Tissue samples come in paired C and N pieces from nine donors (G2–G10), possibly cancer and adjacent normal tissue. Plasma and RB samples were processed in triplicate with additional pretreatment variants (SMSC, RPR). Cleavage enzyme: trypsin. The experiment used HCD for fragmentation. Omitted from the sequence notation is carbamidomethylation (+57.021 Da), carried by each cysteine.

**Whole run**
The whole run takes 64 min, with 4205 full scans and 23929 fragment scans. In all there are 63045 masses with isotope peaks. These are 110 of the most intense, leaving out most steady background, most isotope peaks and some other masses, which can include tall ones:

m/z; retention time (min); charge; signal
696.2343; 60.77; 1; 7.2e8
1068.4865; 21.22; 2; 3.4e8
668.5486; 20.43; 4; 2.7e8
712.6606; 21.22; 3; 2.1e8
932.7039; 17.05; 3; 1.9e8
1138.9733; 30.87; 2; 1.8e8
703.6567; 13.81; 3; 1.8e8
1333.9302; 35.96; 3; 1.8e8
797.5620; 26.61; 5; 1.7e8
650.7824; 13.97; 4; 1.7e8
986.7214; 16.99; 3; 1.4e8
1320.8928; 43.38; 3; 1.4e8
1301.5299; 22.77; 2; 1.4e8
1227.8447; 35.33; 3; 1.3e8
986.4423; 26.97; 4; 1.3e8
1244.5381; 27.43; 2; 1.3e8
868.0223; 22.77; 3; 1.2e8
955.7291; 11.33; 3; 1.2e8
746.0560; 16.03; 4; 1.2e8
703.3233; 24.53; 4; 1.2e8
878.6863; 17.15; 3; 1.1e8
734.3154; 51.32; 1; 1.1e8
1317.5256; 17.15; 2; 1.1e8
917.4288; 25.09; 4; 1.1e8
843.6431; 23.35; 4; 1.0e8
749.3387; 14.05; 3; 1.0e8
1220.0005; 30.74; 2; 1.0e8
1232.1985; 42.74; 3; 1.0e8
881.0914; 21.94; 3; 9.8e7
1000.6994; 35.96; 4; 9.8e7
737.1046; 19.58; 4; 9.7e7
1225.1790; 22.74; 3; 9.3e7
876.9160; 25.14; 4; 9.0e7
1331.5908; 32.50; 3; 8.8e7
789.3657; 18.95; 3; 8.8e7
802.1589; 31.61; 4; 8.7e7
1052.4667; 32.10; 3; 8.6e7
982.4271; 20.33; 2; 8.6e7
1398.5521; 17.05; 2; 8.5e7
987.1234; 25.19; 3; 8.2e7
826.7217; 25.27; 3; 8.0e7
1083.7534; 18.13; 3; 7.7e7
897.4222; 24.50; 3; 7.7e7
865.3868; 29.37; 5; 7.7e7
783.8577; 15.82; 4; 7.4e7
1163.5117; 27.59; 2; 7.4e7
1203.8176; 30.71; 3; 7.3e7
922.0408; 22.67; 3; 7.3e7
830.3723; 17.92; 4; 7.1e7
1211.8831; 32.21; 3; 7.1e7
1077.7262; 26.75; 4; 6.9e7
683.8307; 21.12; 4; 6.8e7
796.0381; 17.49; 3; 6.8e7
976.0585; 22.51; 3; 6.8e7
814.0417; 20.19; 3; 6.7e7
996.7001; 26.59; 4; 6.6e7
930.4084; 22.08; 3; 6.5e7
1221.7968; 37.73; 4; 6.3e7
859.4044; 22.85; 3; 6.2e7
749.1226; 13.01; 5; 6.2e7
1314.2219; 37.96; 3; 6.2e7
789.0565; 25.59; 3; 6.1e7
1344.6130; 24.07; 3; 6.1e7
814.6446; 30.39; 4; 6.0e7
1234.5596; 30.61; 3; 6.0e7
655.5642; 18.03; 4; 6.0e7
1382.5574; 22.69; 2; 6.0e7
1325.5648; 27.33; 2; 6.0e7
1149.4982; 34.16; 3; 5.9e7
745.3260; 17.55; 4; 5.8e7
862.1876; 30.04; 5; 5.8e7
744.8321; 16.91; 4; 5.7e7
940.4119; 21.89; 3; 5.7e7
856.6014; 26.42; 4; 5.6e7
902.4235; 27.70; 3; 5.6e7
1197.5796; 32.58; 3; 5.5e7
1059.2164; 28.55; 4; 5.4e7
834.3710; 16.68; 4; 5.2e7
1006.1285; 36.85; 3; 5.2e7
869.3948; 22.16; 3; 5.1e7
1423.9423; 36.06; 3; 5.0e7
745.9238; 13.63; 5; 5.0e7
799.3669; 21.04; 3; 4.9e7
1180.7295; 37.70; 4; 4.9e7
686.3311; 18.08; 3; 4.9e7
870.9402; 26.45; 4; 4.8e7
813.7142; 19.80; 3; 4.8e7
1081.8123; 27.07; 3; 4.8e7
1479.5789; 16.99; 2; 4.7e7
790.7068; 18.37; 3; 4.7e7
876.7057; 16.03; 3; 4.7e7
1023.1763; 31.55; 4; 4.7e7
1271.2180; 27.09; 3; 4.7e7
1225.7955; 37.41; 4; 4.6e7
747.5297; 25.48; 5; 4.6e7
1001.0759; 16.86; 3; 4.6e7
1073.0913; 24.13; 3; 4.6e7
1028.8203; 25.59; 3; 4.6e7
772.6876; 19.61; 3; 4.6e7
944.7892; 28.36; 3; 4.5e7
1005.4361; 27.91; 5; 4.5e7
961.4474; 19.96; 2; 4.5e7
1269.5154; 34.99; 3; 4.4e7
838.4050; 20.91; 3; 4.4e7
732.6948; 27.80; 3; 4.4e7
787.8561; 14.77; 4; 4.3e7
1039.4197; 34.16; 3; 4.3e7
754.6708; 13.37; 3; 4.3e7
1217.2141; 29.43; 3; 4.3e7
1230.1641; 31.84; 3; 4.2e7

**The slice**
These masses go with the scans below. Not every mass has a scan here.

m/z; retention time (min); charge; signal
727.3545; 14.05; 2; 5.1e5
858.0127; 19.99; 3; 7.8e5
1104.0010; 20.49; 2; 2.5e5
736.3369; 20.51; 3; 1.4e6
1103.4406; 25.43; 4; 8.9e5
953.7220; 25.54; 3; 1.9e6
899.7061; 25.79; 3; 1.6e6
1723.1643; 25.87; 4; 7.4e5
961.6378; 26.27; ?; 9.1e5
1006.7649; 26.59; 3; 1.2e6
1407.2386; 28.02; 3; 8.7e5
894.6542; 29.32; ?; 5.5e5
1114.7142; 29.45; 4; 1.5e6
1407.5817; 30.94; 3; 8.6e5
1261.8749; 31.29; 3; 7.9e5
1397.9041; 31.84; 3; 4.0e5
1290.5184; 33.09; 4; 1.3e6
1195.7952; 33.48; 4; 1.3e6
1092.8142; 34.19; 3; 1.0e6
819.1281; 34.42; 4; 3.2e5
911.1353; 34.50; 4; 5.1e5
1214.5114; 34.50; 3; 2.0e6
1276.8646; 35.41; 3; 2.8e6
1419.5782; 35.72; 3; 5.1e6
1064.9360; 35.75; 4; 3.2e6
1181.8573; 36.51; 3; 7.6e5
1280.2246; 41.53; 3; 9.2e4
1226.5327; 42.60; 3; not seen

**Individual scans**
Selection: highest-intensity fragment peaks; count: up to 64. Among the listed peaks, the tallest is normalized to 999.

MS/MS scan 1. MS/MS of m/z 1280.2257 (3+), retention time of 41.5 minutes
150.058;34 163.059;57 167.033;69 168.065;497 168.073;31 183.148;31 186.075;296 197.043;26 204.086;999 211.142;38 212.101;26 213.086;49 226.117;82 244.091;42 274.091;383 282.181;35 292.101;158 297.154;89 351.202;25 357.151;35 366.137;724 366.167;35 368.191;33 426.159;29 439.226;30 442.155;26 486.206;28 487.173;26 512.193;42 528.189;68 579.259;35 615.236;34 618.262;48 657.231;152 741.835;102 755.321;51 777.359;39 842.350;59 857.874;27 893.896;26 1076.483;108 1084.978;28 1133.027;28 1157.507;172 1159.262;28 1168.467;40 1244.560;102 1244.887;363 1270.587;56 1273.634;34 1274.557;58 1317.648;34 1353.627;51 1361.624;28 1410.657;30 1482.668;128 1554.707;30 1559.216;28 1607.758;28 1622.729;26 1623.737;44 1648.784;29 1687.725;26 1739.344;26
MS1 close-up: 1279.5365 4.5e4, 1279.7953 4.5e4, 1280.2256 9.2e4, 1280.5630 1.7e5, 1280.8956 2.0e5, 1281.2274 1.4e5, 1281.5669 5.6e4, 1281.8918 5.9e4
Proposed peptide: GDQDAGACEVNP[+15.9949]LACLPQAAACAPDLPAFSHGGFSHN (30%)
Ion assignments: 357.151 -> y3, 618.262 -> y6, 755.321 -> y7, 842.350 -> y8, 1157.507 -> y11, 579.259 -> y11^2, 1270.587 -> y12, 1482.668 -> y14, 741.835 -> y14^2, 777.359 -> y15^2, 1076.483 -> y21^2, 1133.027 -> y22^2, 1361.624 -> y26^2, 487.173 -> b5, 615.236 -> b7, 486.206 -> y4-18, 1274.557 -> p-17^3

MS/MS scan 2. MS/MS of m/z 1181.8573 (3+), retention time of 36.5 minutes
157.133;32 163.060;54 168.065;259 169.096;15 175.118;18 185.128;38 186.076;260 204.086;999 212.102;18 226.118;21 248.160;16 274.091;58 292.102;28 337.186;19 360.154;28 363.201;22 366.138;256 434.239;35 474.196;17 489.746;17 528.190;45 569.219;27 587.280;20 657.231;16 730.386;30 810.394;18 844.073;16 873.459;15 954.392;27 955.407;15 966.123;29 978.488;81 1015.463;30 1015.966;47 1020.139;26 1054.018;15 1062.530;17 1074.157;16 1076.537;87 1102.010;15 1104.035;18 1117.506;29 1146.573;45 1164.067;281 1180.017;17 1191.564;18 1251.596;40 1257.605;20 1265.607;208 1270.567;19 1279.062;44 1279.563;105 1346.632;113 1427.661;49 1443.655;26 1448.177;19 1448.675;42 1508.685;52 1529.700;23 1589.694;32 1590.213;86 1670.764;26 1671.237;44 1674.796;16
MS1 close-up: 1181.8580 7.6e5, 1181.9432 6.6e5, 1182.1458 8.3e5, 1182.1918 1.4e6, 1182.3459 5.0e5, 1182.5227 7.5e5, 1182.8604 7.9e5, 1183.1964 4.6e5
Proposed peptide: ALLPFDNLHDDPCLLTNR plus an N-glycan near 1420 Da; its composition is open (90%)
Ion assignments: 175.118 -> y1, 873.459 -> y7, 185.128 -> b2, 1251.596 -> b11, 1508.685 -> b13, 157.133 -> a2, 168.065 -> HexNAc-2H2O oxonium, 186.076 -> HexNAc-H2O oxonium, 204.086 -> HexNAc oxonium, 366.138 -> HexHexNAc oxonium, 528.190 -> Hex2HexNAc oxonium, 844.073 -> Y2^3, 1062.530 -> Y0^2, 1164.067 -> Y1^2, 1265.607 -> Y2^2, 1346.632 -> Y3^2, 1427.661 -> Y4^2, 360.154 -> internal-PFD, 474.196 -> internal-PFDN, 587.280 -> internal-PFDNL

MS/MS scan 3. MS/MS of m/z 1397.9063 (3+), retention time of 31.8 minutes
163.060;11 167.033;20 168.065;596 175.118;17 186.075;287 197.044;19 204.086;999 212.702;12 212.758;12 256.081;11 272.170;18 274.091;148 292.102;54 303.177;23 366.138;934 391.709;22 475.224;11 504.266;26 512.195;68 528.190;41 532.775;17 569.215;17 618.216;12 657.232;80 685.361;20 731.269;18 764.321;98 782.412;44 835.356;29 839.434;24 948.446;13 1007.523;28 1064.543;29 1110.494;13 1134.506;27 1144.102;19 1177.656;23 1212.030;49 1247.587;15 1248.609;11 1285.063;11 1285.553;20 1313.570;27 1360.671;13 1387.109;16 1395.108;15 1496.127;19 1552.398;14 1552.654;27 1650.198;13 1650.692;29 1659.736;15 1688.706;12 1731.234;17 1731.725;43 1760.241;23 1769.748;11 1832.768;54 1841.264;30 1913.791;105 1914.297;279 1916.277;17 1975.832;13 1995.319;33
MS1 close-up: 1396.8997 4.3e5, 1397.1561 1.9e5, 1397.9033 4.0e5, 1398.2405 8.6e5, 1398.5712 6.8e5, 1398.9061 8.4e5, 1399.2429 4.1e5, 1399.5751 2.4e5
Proposed peptide: GDHNDSYALLGELAPCGSTDK plus an N-glycan near 1972 Da; its composition is open (90%)
Ion assignments: 764.321 -> y7, 835.356 -> y8, 948.446 -> y9, 1134.506 -> y11, 1247.587 -> y12, 1360.671 -> y13, 292.102 -> b3-18, 168.065 -> HexNAc-2H2O oxonium, 186.075 -> HexNAc-H2O oxonium, 204.086 -> HexNAc oxonium, 366.138 -> HexHexNAc oxonium, 512.195 -> HexHexNAcFuc oxonium, 528.190 -> Hex2HexNAc oxonium, 1110.494 -> Y0^2, 1212.030 -> Y1^2, 1285.063 -> Y1+Fuc^2, 1313.570 -> Y2^2, 618.216 -> internal-PCGSTD, 1285.553 -> Y1+Fuc^2 M+1

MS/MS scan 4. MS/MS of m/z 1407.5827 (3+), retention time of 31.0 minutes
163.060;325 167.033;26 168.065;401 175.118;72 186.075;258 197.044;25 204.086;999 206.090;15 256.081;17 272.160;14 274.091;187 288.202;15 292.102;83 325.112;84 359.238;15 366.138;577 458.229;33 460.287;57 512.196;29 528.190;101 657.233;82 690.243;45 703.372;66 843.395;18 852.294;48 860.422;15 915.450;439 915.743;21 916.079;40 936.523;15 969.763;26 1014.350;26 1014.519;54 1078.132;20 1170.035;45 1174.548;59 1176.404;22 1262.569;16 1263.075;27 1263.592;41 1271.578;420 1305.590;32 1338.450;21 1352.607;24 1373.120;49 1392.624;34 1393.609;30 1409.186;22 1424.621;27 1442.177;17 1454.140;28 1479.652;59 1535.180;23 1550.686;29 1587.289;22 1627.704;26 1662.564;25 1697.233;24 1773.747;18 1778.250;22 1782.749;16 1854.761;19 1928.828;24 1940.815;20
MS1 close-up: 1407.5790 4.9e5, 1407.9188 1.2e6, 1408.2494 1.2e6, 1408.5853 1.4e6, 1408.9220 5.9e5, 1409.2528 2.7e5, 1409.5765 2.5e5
Proposed peptide: GLTFQQNASSMCVPDQDTAIR plus an N-glycan near 1882 Da; its composition is open (90%)
Ion assignments: 175.118 -> y1, 288.202 -> y2, 359.238 -> y3, 460.287 -> y4, 703.372 -> y6, 915.450 -> y8, 458.229 -> y8^2, 1014.519 -> y9, 1174.548 -> y10, 1305.590 -> y11, 1392.624 -> y12, 1479.652 -> y13, 1550.686 -> y14, 272.160 -> b3, 860.422 -> b8, 1424.621 -> b13, 843.395 -> b8-17, 168.065 -> HexNAc-2H2O oxonium, 186.075 -> HexNAc-H2O oxonium, 204.086 -> HexNAc oxonium, 274.091 -> NeuAc-H2O oxonium, 292.102 -> NeuAc oxonium, 366.138 -> HexHexNAc oxonium, 512.196 -> HexHexNAcFuc oxonium, 528.190 -> Hex2HexNAc oxonium, 657.233 -> HexHexNAcNeuAc oxonium, 915.743 -> Y2^3, 969.763 -> Y3^3, 1170.035 -> Y0^2, 1271.578 -> Y1^2, 1373.120 -> Y2^2, 1454.140 -> Y3^2, 1535.180 -> Y4^2, 916.079 -> Y2^3 M+1

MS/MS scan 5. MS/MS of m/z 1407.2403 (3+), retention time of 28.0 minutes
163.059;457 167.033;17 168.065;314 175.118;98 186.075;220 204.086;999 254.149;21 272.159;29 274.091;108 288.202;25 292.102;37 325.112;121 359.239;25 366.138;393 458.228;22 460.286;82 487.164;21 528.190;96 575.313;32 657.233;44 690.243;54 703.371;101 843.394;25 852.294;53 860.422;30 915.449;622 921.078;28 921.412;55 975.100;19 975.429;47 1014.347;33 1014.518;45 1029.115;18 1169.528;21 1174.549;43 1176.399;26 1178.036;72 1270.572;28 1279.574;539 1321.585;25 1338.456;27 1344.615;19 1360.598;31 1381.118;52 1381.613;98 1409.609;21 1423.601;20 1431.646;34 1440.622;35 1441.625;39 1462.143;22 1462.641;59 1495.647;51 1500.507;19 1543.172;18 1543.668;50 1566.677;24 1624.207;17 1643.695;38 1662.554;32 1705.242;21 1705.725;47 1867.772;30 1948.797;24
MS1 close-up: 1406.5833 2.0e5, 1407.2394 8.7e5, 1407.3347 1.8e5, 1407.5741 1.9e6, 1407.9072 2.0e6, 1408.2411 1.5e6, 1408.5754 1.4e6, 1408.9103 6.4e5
Proposed peptide: GLTFQQNASSM[+15.9949]CVPDQDTAIR plus an N-glycan near 1865 Da; its composition is open (90%)
Ion assignments: 175.118 -> y1, 288.202 -> y2, 359.239 -> y3, 460.286 -> y4, 575.313 -> y5, 703.371 -> y6, 915.449 -> y8, 458.228 -> y8^2, 1014.518 -> y9, 1174.549 -> y10, 1321.585 -> y11, 1495.647 -> y13, 1566.677 -> y14, 272.159 -> b3, 860.422 -> b8, 1440.622 -> b13, 1344.615 -> y12-64, 1431.646 -> y13-64, 254.149 -> b3-18, 843.394 -> b8-17, 1423.601 -> b13-17, 168.065 -> HexNAc-2H2O oxonium, 186.075 -> HexNAc-H2O oxonium, 204.086 -> HexNAc oxonium, 366.138 -> HexHexNAc oxonium, 528.190 -> Hex2HexNAc oxonium, 921.078 -> Y2^3, 975.100 -> Y3^3, 1029.115 -> Y4^3, 1178.036 -> Y0^2, 1279.574 -> Y1^2, 1381.118 -> Y2^2, 1462.143 -> Y3^2, 1543.172 -> Y4^2, 921.412 -> Y2^3 M+1, 975.429 -> Y3^3 M+1, 1381.613 -> Y2^2 M+1, 1441.625 -> b13 M+1, 1462.641 -> Y3^2 M+1, 1543.668 -> Y4^2 M+1

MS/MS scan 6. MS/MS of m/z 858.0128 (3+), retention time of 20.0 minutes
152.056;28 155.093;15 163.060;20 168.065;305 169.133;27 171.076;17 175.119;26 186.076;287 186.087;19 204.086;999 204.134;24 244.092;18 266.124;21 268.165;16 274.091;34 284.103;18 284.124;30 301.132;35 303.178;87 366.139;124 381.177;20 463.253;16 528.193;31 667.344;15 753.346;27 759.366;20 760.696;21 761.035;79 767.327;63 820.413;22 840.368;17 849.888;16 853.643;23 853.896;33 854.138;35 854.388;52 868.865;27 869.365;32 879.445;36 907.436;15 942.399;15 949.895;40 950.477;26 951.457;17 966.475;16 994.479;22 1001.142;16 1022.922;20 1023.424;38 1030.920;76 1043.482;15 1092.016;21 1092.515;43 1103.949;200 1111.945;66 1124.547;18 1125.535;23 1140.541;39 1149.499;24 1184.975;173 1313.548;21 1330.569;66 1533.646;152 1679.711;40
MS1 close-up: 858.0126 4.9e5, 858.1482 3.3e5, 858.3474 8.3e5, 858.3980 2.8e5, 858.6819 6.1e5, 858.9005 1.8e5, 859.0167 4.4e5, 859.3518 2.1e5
Proposed peptide: YHYN[+1241.4545]GTFEDGK (90%)
Ion assignments: 204.134 -> y2, 753.346 -> y7, 301.132 -> b2, 1149.499 -> y10-18, 168.065 -> HexNAc-2H2O oxonium, 186.076 -> HexNAc-H2O oxonium, 204.086 -> HexNAc oxonium, 366.139 -> HexHexNAc oxonium, 528.193 -> Hex2HexNAc oxonium, 767.327 -> Y1^2, 840.368 -> Y1+Fuc^2, 868.865 -> Y2^2, 949.895 -> Y3^2, 1030.920 -> Y4^2, 1111.945 -> Y5^2, 1330.569 -> Y0, 1533.646 -> Y1, 1679.711 -> Y1+Fuc, 869.365 -> Y2^2 M+1

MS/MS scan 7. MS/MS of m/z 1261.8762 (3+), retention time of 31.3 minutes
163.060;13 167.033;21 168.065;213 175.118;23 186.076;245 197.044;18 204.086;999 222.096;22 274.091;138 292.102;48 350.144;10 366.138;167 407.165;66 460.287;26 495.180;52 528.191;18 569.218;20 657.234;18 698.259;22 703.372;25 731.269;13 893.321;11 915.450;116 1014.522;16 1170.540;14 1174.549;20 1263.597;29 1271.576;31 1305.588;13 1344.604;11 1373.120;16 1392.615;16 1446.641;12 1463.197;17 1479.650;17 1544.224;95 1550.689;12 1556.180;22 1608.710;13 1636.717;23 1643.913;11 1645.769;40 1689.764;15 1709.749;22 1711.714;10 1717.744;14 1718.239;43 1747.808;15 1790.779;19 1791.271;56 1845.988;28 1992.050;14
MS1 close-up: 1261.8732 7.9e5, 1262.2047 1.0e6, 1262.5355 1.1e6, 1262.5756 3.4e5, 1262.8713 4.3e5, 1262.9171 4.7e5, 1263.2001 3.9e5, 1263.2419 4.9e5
Proposed peptide: GLTFQQNASSMCVPDQDTAIR plus an N-glycan near 1445 Da; its composition is open (90%)
Ion assignments: 175.118 -> y1, 460.287 -> y4, 703.372 -> y6, 915.450 -> y8, 1014.522 -> y9, 1174.549 -> y10, 1305.588 -> y11, 1392.615 -> y12, 1479.650 -> y13, 1550.689 -> y14, 1636.717 -> b15, 1608.710 -> a15, 168.065 -> HexNAc-2H2O oxonium, 186.076 -> HexNAc-H2O oxonium, 204.086 -> HexNAc oxonium, 366.138 -> HexHexNAc oxonium, 528.191 -> Hex2HexNAc oxonium, 1271.576 -> Y1^2, 1344.604 -> Y1+Fuc^2, 1373.120 -> Y2^2

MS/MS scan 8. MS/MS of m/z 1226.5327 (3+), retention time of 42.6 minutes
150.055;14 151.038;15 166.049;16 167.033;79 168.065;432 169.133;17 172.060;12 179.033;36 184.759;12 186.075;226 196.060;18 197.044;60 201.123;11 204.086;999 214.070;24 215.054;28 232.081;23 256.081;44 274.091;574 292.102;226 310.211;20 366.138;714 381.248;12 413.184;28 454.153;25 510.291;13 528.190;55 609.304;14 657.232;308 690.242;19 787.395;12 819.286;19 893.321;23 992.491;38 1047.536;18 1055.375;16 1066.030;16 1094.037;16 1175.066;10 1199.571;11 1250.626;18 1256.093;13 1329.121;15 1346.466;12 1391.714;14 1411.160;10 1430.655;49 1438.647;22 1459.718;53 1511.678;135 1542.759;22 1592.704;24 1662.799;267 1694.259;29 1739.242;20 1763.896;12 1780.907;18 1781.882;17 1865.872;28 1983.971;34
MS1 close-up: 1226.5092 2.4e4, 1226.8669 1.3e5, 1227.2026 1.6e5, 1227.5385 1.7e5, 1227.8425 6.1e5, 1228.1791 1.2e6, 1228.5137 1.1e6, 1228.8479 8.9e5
Proposed peptide: unassigned

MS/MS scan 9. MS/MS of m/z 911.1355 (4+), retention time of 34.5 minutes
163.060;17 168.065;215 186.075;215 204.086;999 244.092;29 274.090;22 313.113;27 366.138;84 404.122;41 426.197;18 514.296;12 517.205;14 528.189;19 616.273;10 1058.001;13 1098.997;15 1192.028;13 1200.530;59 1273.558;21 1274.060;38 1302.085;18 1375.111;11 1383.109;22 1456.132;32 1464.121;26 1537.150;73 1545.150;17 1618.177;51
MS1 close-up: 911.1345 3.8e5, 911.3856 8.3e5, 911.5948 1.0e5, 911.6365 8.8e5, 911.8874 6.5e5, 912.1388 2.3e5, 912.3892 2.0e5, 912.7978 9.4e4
Proposed peptide: DQCIVDDITYNVN[+1444.5339]DTFHK (90%)
Ion assignments: 244.092 -> b2, 404.122 -> b3, 517.205 -> b4, 616.273 -> b5, 168.065 -> HexNAc-2H2O oxonium, 186.075 -> HexNAc-H2O oxonium, 204.086 -> HexNAc oxonium, 366.138 -> HexHexNAc oxonium, 528.189 -> Hex2HexNAc oxonium, 1098.997 -> Y0^2, 1200.530 -> Y1^2, 1273.558 -> Y1+Fuc^2, 1302.085 -> Y2^2, 1375.111 -> Y2+Fuc^2, 1383.109 -> Y3^2, 1464.121 -> Y4^2, 1545.150 -> Y5^2, 1274.060 -> Y1+Fuc^2 M+1

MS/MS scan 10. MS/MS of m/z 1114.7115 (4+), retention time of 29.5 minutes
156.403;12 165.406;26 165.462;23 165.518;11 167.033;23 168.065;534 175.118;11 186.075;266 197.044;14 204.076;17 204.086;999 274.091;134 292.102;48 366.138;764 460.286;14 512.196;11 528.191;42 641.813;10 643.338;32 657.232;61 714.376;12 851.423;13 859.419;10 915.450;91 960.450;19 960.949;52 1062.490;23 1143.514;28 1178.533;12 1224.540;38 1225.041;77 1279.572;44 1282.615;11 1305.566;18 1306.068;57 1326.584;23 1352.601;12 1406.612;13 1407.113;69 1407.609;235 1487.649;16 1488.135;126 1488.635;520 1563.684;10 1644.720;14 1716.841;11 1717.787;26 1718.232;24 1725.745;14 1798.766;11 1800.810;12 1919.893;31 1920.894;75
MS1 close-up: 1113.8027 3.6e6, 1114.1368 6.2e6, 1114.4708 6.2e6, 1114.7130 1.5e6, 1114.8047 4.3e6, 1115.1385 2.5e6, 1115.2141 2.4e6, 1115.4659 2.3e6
Proposed peptide: no reliable match

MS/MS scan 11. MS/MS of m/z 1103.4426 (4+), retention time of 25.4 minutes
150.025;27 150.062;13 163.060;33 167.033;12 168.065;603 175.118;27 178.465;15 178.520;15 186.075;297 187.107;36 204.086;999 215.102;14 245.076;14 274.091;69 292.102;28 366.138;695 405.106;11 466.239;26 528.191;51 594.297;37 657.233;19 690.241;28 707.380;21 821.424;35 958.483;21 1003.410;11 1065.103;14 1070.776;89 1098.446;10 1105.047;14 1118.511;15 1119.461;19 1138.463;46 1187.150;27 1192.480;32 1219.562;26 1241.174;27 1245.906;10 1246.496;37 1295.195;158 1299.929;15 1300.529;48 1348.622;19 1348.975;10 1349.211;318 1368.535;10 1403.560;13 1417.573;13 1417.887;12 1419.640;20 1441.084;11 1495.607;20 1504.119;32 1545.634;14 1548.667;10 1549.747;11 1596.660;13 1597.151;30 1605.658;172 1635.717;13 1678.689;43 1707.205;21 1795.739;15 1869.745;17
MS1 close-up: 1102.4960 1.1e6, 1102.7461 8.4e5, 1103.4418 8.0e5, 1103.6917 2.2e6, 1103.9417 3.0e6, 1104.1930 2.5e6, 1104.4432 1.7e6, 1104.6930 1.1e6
Proposed peptide: DVDECALGTHNCSEAETCHNIQGSFR carrying about 1404 Da of N-glycan of unsettled composition (90%)
Ion assignments: 175.118 -> y1, 466.239 -> y4, 594.297 -> y5, 707.380 -> y6, 821.424 -> y7, 958.483 -> y8, 1118.511 -> y9, 1219.562 -> y10, 1419.640 -> y12, 1548.667 -> y13, 1635.717 -> y14, 1795.739 -> y15, 215.102 -> b2, 690.241 -> b6, 1098.446 -> b10, 187.107 -> a2, 168.065 -> HexNAc-2H2O oxonium, 186.075 -> HexNAc-H2O oxonium, 204.086 -> HexNAc oxonium, 366.138 -> HexHexNAc oxonium, 528.191 -> Hex2HexNAc oxonium, 1070.776 -> Y1^3, 1119.461 -> Y1+Fuc^3, 1138.463 -> Y2^3, 1187.150 -> Y2+Fuc^3, 1192.480 -> Y3^3, 1246.496 -> Y4^3, 1300.529 -> Y5^3, 1504.119 -> Y0^2, 1605.658 -> Y1^2, 1678.689 -> Y1+Fuc^2, 1707.205 -> Y2^2, 245.076 -> internal-DE, 405.106 -> internal-DEC

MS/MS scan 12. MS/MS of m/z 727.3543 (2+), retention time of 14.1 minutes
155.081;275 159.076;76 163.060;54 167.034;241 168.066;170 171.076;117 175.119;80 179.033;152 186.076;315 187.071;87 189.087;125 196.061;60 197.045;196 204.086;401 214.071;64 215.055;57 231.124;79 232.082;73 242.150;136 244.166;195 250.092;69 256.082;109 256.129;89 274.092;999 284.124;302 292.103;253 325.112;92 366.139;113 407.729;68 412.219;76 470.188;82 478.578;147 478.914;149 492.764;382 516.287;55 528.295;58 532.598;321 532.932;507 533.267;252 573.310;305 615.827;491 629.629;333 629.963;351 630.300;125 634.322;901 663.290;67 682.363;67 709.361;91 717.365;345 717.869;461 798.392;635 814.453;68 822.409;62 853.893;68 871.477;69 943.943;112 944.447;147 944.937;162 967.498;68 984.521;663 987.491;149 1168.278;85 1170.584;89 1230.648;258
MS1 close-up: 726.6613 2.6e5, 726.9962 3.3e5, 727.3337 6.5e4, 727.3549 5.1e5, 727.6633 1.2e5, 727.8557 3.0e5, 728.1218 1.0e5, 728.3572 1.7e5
Proposed peptide: GEPGEP[+15.9949]GP[+15.9949]KGGIGNR (75%)
Ion assignments: 175.119 -> y1, 516.287 -> y5, 573.310 -> y6, 814.453 -> y8, 407.729 -> y8^2, 871.477 -> y9, 984.521 -> y10, 492.764 -> y10^2, 1170.584 -> y12, 634.322 -> y13^2, 187.071 -> b2, 284.124 -> b3, 470.188 -> b5, 967.498 -> y10-17, 159.076 -> a2, 256.129 -> a3, 412.219 -> internal-P[+15.9949]GP[+15.9949]K

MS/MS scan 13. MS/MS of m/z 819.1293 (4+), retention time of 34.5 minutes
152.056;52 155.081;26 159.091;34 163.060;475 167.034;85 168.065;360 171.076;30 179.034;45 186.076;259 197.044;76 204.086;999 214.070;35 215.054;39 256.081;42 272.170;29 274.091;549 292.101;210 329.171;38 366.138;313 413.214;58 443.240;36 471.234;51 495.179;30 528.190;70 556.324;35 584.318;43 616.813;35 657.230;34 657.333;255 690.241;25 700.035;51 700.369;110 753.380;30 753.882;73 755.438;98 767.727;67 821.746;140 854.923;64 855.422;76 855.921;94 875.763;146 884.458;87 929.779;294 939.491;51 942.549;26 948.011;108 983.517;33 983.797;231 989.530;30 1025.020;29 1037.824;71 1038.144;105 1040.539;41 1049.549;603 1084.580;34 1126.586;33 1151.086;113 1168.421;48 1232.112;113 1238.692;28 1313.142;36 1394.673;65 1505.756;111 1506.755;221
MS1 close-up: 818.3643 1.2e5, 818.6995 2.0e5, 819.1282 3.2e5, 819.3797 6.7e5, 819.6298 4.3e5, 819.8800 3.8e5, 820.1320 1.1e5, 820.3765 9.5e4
Proposed peptide: GLYHLNLTVGGIPFHEK plus an N-glycan near 1378 Da; its composition is open (90%)
Ion assignments: 413.214 -> y3, 657.333 -> y5, 329.171 -> y5^2, 884.458 -> y8, 983.517 -> y9, 1084.580 -> y10, 471.234 -> b4, 584.318 -> b5, 1238.692 -> b12, 443.240 -> a4, 556.324 -> a5, 168.065 -> HexNAc-2H2O oxonium, 186.076 -> HexNAc-H2O oxonium, 204.086 -> HexNAc oxonium, 366.138 -> HexHexNAc oxonium, 528.190 -> Hex2HexNAc oxonium, 700.035 -> Y1^3, 767.727 -> Y2^3, 821.746 -> Y3^3, 875.763 -> Y4^3, 929.779 -> Y5^3, 948.011 -> Y0^2, 1049.549 -> Y1^2, 1151.086 -> Y2^2, 1232.112 -> Y3^2, 1313.142 -> Y4^2, 700.369 -> Y1^3 M+1

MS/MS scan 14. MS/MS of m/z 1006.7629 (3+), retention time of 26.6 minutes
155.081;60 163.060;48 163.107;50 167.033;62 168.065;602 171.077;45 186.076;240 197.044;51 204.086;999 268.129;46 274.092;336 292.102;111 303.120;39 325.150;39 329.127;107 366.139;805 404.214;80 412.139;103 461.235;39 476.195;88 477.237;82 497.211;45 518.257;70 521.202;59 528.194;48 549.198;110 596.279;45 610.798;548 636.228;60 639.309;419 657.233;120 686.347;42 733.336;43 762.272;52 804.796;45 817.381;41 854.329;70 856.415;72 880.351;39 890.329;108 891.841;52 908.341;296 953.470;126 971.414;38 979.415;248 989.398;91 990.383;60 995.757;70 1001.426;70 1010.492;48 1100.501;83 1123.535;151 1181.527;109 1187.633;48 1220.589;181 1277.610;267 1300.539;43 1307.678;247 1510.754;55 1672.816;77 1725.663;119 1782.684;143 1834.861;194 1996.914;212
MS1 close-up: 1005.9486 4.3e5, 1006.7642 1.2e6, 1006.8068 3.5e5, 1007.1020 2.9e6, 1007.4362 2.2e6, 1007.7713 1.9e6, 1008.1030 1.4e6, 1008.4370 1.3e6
Proposed peptide: CPAFP[+15.9949]NSCTCTQDSVGPP[+15.9949]GPP[+15.9949]GP[+15.9949]AGGP[+15.9949]GAK (35%)
Ion assignments: 686.347 -> y8, 856.415 -> y10, 953.470 -> y11, 477.237 -> y11^2, 1010.492 -> y12, 1123.535 -> y13, 1220.589 -> y14, 610.798 -> y14^2, 1277.610 -> y15, 639.309 -> y15^2, 329.127 -> b3, 476.195 -> b4, 268.129 -> internal-GPP[+15.9949], 325.150 -> internal-GPP[+15.9949]G

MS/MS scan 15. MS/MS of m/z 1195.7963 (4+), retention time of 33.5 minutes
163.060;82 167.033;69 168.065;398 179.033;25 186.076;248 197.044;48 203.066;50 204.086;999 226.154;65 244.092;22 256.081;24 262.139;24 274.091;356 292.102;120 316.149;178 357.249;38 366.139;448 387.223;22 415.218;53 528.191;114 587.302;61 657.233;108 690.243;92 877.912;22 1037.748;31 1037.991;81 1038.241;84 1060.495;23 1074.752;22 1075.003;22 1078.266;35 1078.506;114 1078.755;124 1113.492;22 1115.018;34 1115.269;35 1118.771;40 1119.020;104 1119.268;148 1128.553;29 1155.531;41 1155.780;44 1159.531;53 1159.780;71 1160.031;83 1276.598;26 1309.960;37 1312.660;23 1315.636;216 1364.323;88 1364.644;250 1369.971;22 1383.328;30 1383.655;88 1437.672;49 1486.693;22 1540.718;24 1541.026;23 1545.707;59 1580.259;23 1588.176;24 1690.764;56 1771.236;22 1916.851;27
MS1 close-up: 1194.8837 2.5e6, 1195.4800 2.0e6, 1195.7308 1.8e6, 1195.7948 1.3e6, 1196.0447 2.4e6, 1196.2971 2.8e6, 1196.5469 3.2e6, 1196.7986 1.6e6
Proposed peptide: SDLVNEEATGQFHVYPELPKPSISSNNSNPVEDK plus an N-glycan near 1038 Da; its composition is open (90%)
Ion assignments: 262.139 -> y2, 587.302 -> y5, 203.066 -> b2, 316.149 -> b3, 415.218 -> b4, 1690.764 -> b15, 1916.851 -> b17, 387.223 -> a4, 168.065 -> HexNAc-2H2O oxonium, 186.076 -> HexNAc-H2O oxonium, 204.086 -> HexNAc oxonium, 366.139 -> HexHexNAc oxonium, 528.191 -> Hex2HexNAc oxonium, 1037.748 -> Y2^4, 1118.771 -> Y4^4, 1315.636 -> Y1^3, 1383.328 -> Y2^3, 226.154 -> internal-PK, 244.092 -> internal-NE, 1037.991 -> Y2^4 M+1, 1038.241 -> Y2^4 M+2, 1119.020 -> Y4^4 M+1, 1119.268 -> Y4^4 M+2, 1383.655 -> Y2^3 M+1

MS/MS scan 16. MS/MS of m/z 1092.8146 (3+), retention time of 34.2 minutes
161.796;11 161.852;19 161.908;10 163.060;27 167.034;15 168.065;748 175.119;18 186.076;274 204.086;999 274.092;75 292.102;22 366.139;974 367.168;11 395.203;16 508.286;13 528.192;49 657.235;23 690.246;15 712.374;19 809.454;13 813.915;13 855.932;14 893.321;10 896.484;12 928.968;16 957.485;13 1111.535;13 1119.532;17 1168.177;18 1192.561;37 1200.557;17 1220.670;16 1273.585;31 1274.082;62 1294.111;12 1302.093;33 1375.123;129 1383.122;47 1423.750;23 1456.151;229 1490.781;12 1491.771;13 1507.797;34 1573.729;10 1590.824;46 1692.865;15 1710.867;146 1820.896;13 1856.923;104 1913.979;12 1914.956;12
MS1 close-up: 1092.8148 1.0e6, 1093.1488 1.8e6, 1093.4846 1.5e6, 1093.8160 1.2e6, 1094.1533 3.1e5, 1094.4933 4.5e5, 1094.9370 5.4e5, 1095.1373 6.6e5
Proposed peptide: WTPLNSSTIIGYR carrying about 1769 Da of N-glycan of unsettled composition (90%)
Ion assignments: 175.119 -> y1, 395.203 -> y3, 508.286 -> y4, 809.454 -> y7, 896.484 -> y8, 1220.670 -> y11, 168.065 -> HexNAc-2H2O oxonium, 186.076 -> HexNAc-H2O oxonium, 204.086 -> HexNAc oxonium, 366.139 -> HexHexNAc oxonium, 528.192 -> Hex2HexNAc oxonium, 855.932 -> Y1^2, 928.968 -> Y1+Fuc^2, 957.485 -> Y2^2, 1119.532 -> Y4^2, 1200.557 -> Y5^2, 1507.797 -> Y0, 1710.867 -> Y1, 1856.923 -> Y1+Fuc

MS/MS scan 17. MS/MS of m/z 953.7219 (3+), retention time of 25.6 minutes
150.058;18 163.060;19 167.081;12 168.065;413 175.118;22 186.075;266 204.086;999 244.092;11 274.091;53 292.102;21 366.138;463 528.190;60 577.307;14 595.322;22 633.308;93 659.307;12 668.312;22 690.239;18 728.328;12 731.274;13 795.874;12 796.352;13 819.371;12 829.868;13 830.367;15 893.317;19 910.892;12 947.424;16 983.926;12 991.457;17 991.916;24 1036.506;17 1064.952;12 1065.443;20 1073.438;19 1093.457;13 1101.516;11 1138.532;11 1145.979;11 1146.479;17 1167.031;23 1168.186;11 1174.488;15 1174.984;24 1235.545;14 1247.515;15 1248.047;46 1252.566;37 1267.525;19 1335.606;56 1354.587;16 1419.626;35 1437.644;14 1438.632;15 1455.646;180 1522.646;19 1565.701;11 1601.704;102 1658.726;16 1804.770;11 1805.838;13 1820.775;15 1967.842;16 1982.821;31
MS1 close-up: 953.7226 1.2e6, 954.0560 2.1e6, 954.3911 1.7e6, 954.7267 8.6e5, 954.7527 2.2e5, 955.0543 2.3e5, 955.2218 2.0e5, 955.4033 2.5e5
Proposed peptide: NFTAADWGQSR carrying about 1607 Da of N-glycan of unsettled composition (90%)
Ion assignments: 175.118 -> y1, 633.308 -> y5, 819.371 -> y7, 991.457 -> y9, 1138.532 -> y10, 168.065 -> HexNAc-2H2O oxonium, 186.075 -> HexNAc-H2O oxonium, 204.086 -> HexNAc oxonium, 366.138 -> HexHexNAc oxonium, 528.190 -> Hex2HexNAc oxonium, 728.328 -> Y1^2, 829.868 -> Y2^2, 910.892 -> Y3^2, 991.916 -> Y4^2, 1252.566 -> Y0, 1455.646 -> Y1, 1601.704 -> Y1+Fuc, 1658.726 -> Y2, 1804.770 -> Y2+Fuc, 1820.775 -> Y3, 1982.821 -> Y4, 830.367 -> Y2^2 M+1

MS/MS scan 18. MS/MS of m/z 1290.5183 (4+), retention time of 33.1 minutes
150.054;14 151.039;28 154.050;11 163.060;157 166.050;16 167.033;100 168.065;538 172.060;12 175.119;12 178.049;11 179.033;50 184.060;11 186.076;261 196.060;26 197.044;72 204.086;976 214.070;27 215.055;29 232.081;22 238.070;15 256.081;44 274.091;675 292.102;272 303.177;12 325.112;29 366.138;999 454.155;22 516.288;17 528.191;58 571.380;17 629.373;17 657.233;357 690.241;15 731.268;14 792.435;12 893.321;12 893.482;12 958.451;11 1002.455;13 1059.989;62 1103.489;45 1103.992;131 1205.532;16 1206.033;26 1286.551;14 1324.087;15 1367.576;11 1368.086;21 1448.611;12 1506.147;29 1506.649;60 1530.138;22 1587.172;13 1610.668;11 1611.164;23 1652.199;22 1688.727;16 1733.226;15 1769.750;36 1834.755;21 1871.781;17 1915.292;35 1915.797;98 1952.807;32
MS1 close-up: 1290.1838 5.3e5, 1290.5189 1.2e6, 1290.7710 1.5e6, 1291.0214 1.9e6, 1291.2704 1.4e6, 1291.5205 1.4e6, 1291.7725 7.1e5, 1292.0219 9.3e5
Proposed peptide: QDQCIYNTTYLNVQR with an N-glycan of about 3243 Da, composition not settled (90%)
Ion assignments: 175.119 -> y1, 303.177 -> y2, 516.288 -> y4, 629.373 -> y5, 792.435 -> y6, 893.482 -> y7, 168.065 -> HexNAc-2H2O oxonium, 186.076 -> HexNAc-H2O oxonium, 204.086 -> HexNAc oxonium, 274.091 -> NeuAc-H2O oxonium, 292.102 -> NeuAc oxonium, 366.138 -> HexHexNAc oxonium, 528.191 -> Hex2HexNAc oxonium, 657.233 -> HexHexNAcNeuAc oxonium, 958.451 -> Y0^2, 1059.989 -> Y1^2

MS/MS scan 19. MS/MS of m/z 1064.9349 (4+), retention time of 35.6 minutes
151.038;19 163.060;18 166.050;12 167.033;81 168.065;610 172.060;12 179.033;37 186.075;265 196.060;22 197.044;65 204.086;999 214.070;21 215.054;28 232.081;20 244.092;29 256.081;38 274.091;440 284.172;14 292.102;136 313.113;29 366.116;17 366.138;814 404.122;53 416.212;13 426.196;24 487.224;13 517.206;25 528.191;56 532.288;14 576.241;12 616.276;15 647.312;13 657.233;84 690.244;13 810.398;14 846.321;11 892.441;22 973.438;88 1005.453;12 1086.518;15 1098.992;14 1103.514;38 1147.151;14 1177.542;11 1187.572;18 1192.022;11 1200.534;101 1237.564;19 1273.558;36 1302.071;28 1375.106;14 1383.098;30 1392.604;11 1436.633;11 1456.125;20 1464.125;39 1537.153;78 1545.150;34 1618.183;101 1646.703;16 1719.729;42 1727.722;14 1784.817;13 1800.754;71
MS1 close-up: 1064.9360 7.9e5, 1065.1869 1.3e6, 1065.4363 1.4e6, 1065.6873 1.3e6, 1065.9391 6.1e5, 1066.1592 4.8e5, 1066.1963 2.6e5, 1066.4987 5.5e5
Proposed peptide: DQCIVDDITYNVN[+2059.7349]DTFHK (90%)
Ion assignments: 284.172 -> y2, 532.288 -> y4, 647.312 -> y5, 244.092 -> b2, 404.122 -> b3, 517.206 -> b4, 616.276 -> b5, 846.321 -> b7, 1436.633 -> b12, 168.065 -> HexNAc-2H2O oxonium, 186.075 -> HexNAc-H2O oxonium, 204.086 -> HexNAc oxonium, 274.091 -> NeuAc-H2O oxonium, 292.102 -> NeuAc oxonium, 366.138 -> HexHexNAc oxonium, 528.191 -> Hex2HexNAc oxonium, 657.233 -> HexHexNAcNeuAc oxonium, 1098.992 -> Y0^2, 1200.534 -> Y1^2, 1273.558 -> Y1+Fuc^2, 1302.071 -> Y2^2, 1375.106 -> Y2+Fuc^2, 1383.098 -> Y3^2, 1464.125 -> Y4^2, 1545.150 -> Y5^2

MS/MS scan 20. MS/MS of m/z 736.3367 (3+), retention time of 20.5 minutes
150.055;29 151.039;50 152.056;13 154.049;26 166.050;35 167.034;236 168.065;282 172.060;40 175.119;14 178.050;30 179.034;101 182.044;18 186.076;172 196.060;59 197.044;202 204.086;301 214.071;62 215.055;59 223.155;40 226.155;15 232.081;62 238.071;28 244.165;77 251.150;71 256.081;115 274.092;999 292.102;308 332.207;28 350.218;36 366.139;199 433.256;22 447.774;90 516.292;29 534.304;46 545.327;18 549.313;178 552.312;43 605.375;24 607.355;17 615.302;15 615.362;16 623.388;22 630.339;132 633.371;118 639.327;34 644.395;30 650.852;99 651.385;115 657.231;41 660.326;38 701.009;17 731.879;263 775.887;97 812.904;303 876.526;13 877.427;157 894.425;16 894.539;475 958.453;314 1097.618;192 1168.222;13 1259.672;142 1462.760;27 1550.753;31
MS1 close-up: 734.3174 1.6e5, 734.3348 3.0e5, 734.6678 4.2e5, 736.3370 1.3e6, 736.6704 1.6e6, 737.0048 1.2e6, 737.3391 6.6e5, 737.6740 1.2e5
Proposed peptide: HLVTTVPK with O-linked sugar of composition HexNAc2Hex2NeuAc2 (+1312.455 Da); the site is not settled (90%)
Ion assignments: 244.165 -> y2, 545.327 -> y5, 644.395 -> y6, 251.150 -> b2, 350.218 -> b3, 552.312 -> b5, 651.385 -> b6, 226.155 -> y2-18, 332.207 -> b3-18, 433.256 -> b4-18, 534.304 -> b5-18, 633.371 -> b6-18, 223.155 -> a2, 623.388 -> a6, 168.065 -> HexNAc-2H2O oxonium, 186.076 -> HexNAc-H2O oxonium, 204.086 -> HexNAc oxonium, 274.092 -> NeuAc-H2O oxonium, 292.102 -> NeuAc oxonium, 366.139 -> HexHexNAc oxonium, 447.774 -> Y0^2, 549.313 -> Y1^2, 657.231 -> HexHexNAcNeuAc oxonium, 894.539 -> Y0, 1097.618 -> Y1

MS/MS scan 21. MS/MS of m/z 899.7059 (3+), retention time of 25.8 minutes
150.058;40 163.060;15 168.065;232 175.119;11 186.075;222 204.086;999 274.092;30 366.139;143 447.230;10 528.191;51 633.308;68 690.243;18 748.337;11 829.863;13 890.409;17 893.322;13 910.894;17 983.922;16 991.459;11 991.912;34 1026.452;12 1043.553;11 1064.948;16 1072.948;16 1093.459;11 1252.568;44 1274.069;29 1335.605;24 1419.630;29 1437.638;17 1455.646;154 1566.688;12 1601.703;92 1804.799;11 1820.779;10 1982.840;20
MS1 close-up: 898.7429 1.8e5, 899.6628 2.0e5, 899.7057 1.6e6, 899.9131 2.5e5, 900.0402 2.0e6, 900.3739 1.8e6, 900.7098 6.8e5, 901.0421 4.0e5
Proposed peptide: N[+1444.5339]FTAADWGQSR (90%)
Ion assignments: 175.119 -> y1, 447.230 -> y4, 633.308 -> y5, 748.337 -> y6, 890.409 -> y8, 991.459 -> y9, 168.065 -> HexNAc-2H2O oxonium, 186.075 -> HexNAc-H2O oxonium, 204.086 -> HexNAc oxonium, 366.139 -> HexHexNAc oxonium, 528.191 -> Hex2HexNAc oxonium, 829.863 -> Y2^2, 910.894 -> Y3^2, 991.912 -> Y4^2, 1072.948 -> Y5^2, 1252.568 -> Y0, 1455.646 -> Y1, 1601.703 -> Y1+Fuc, 1820.779 -> Y3, 1982.840 -> Y4

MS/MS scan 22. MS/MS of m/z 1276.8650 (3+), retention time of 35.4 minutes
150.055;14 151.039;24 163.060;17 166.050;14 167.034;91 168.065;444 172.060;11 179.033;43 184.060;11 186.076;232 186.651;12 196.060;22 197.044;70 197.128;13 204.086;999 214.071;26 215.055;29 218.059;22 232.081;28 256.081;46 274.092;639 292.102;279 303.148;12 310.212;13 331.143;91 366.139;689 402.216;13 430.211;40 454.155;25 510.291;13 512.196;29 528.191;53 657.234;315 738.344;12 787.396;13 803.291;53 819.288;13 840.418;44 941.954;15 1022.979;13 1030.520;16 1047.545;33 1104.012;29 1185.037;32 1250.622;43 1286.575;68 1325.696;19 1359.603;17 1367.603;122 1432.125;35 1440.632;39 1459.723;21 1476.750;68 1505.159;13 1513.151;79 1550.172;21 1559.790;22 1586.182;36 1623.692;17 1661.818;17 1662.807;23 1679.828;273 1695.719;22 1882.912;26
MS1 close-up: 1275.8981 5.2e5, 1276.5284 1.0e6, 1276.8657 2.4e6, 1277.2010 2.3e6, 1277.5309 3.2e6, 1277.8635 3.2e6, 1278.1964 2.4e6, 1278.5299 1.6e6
Proposed peptide: CGLVPVLAENYN[+2350.8304]K via the M+1 peak (90%)
Ion assignments: 738.344 -> y6, 1047.545 -> y9, 218.059 -> b2, 331.143 -> b3, 430.211 -> b4, 1030.520 -> y9-17, 303.148 -> a3, 402.216 -> a4, 168.065 -> HexNAc-2H2O oxonium, 186.076 -> HexNAc-H2O oxonium, 204.086 -> HexNAc oxonium, 274.092 -> NeuAc-H2O oxonium, 292.102 -> NeuAc oxonium, 366.139 -> HexHexNAc oxonium, 512.196 -> HexHexNAcFuc oxonium, 528.191 -> Hex2HexNAc oxonium, 657.234 -> HexHexNAcNeuAc oxonium, 840.418 -> Y1^2, 941.954 -> Y2^2, 1022.979 -> Y3^2, 1104.012 -> Y4^2, 1185.037 -> Y5^2, 1476.750 -> Y0, 1679.828 -> Y1, 1882.912 -> Y2, 197.128 -> internal-VP, 310.212 -> internal-LVP, 510.291 -> internal-PVLAE

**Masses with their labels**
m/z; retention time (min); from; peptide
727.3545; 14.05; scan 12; GEPGEP[+15.9949]GP[+15.9949]KGGIGNR (uncertain)
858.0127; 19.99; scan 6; YHYN[+1241.4545]GTFEDGK
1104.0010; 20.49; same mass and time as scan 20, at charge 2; HLVTTVPK with O-linked sugar of composition HexNAc2Hex2NeuAc2 (+1312.455 Da); the site is not settled
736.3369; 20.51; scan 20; HLVTTVPK and O-linked sugar of composition HexNAc2Hex2NeuAc2 (+1312.455 Da), position not fixed by the fragments
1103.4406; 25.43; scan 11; DVDECALGTHNCSEAETCHNIQGSFR, glycosylated (about 1404 Da of glycan, composition uncertain)
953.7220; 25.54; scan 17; NFTAADWGQSR carrying about 1607 Da of N-glycan of unsettled composition
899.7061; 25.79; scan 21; N[+1444.5339]FTAADWGQSR
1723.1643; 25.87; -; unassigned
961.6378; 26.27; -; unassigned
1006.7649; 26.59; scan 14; CPAFP[+15.9949]NSCTCTQDSVGPP[+15.9949]GPP[+15.9949]GP[+15.9949]AGGP[+15.9949]GAK (only a guess)
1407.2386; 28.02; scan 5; GLTFQQNASSM[+15.9949]CVPDQDTAIR, glycosylated (about 1865 Da of glycan, composition uncertain)
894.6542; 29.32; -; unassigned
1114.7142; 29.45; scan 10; unassigned
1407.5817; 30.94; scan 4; GLTFQQNASSMCVPDQDTAIR with an N-glycan of about 1882 Da, composition not settled
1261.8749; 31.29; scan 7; GLTFQQNASSMCVPDQDTAIR with an N-glycan of about 1445 Da, composition not settled
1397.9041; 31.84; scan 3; GDHNDSYALLGELAPCGSTDK, glycosylated (about 1972 Da of glycan, composition uncertain)
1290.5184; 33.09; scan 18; QDQCIYNTTYLNVQR plus an N-glycan near 3243 Da; its composition is open
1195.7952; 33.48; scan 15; SDLVNEEATGQFHVYPELPKPSISSNNSNPVEDK carrying about 1038 Da of N-glycan of unsettled composition
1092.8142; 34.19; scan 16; WTPLNSSTIIGYR carrying about 1769 Da of N-glycan of unsettled composition
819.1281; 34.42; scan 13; GLYHLNLTVGGIPFHEK, glycosylated (about 1378 Da of glycan, composition uncertain)
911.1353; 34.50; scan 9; DQCIVDDITYNVN[+1444.5339]DTFHK
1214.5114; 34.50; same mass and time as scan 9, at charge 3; DQCIVDDITYNVN[+1444.5339]DTFHK
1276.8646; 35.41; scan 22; CGLVPVLAENYN[+2350.8304]K via the M+1 peak
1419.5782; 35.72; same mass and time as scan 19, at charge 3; DQCIVDDITYNVN[+2059.7349]DTFHK
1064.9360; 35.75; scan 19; DQCIVDDITYNVN[+2059.7349]DTFHK
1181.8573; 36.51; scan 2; ALLPFDNLHDDPCLLTNR carrying about 1420 Da of N-glycan of unsettled composition
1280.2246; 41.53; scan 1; GDQDAGACEVNP[+15.9949]LACLPQAAACAPDLPAFSHGGFSHN (only a guess)
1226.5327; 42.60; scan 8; unassigned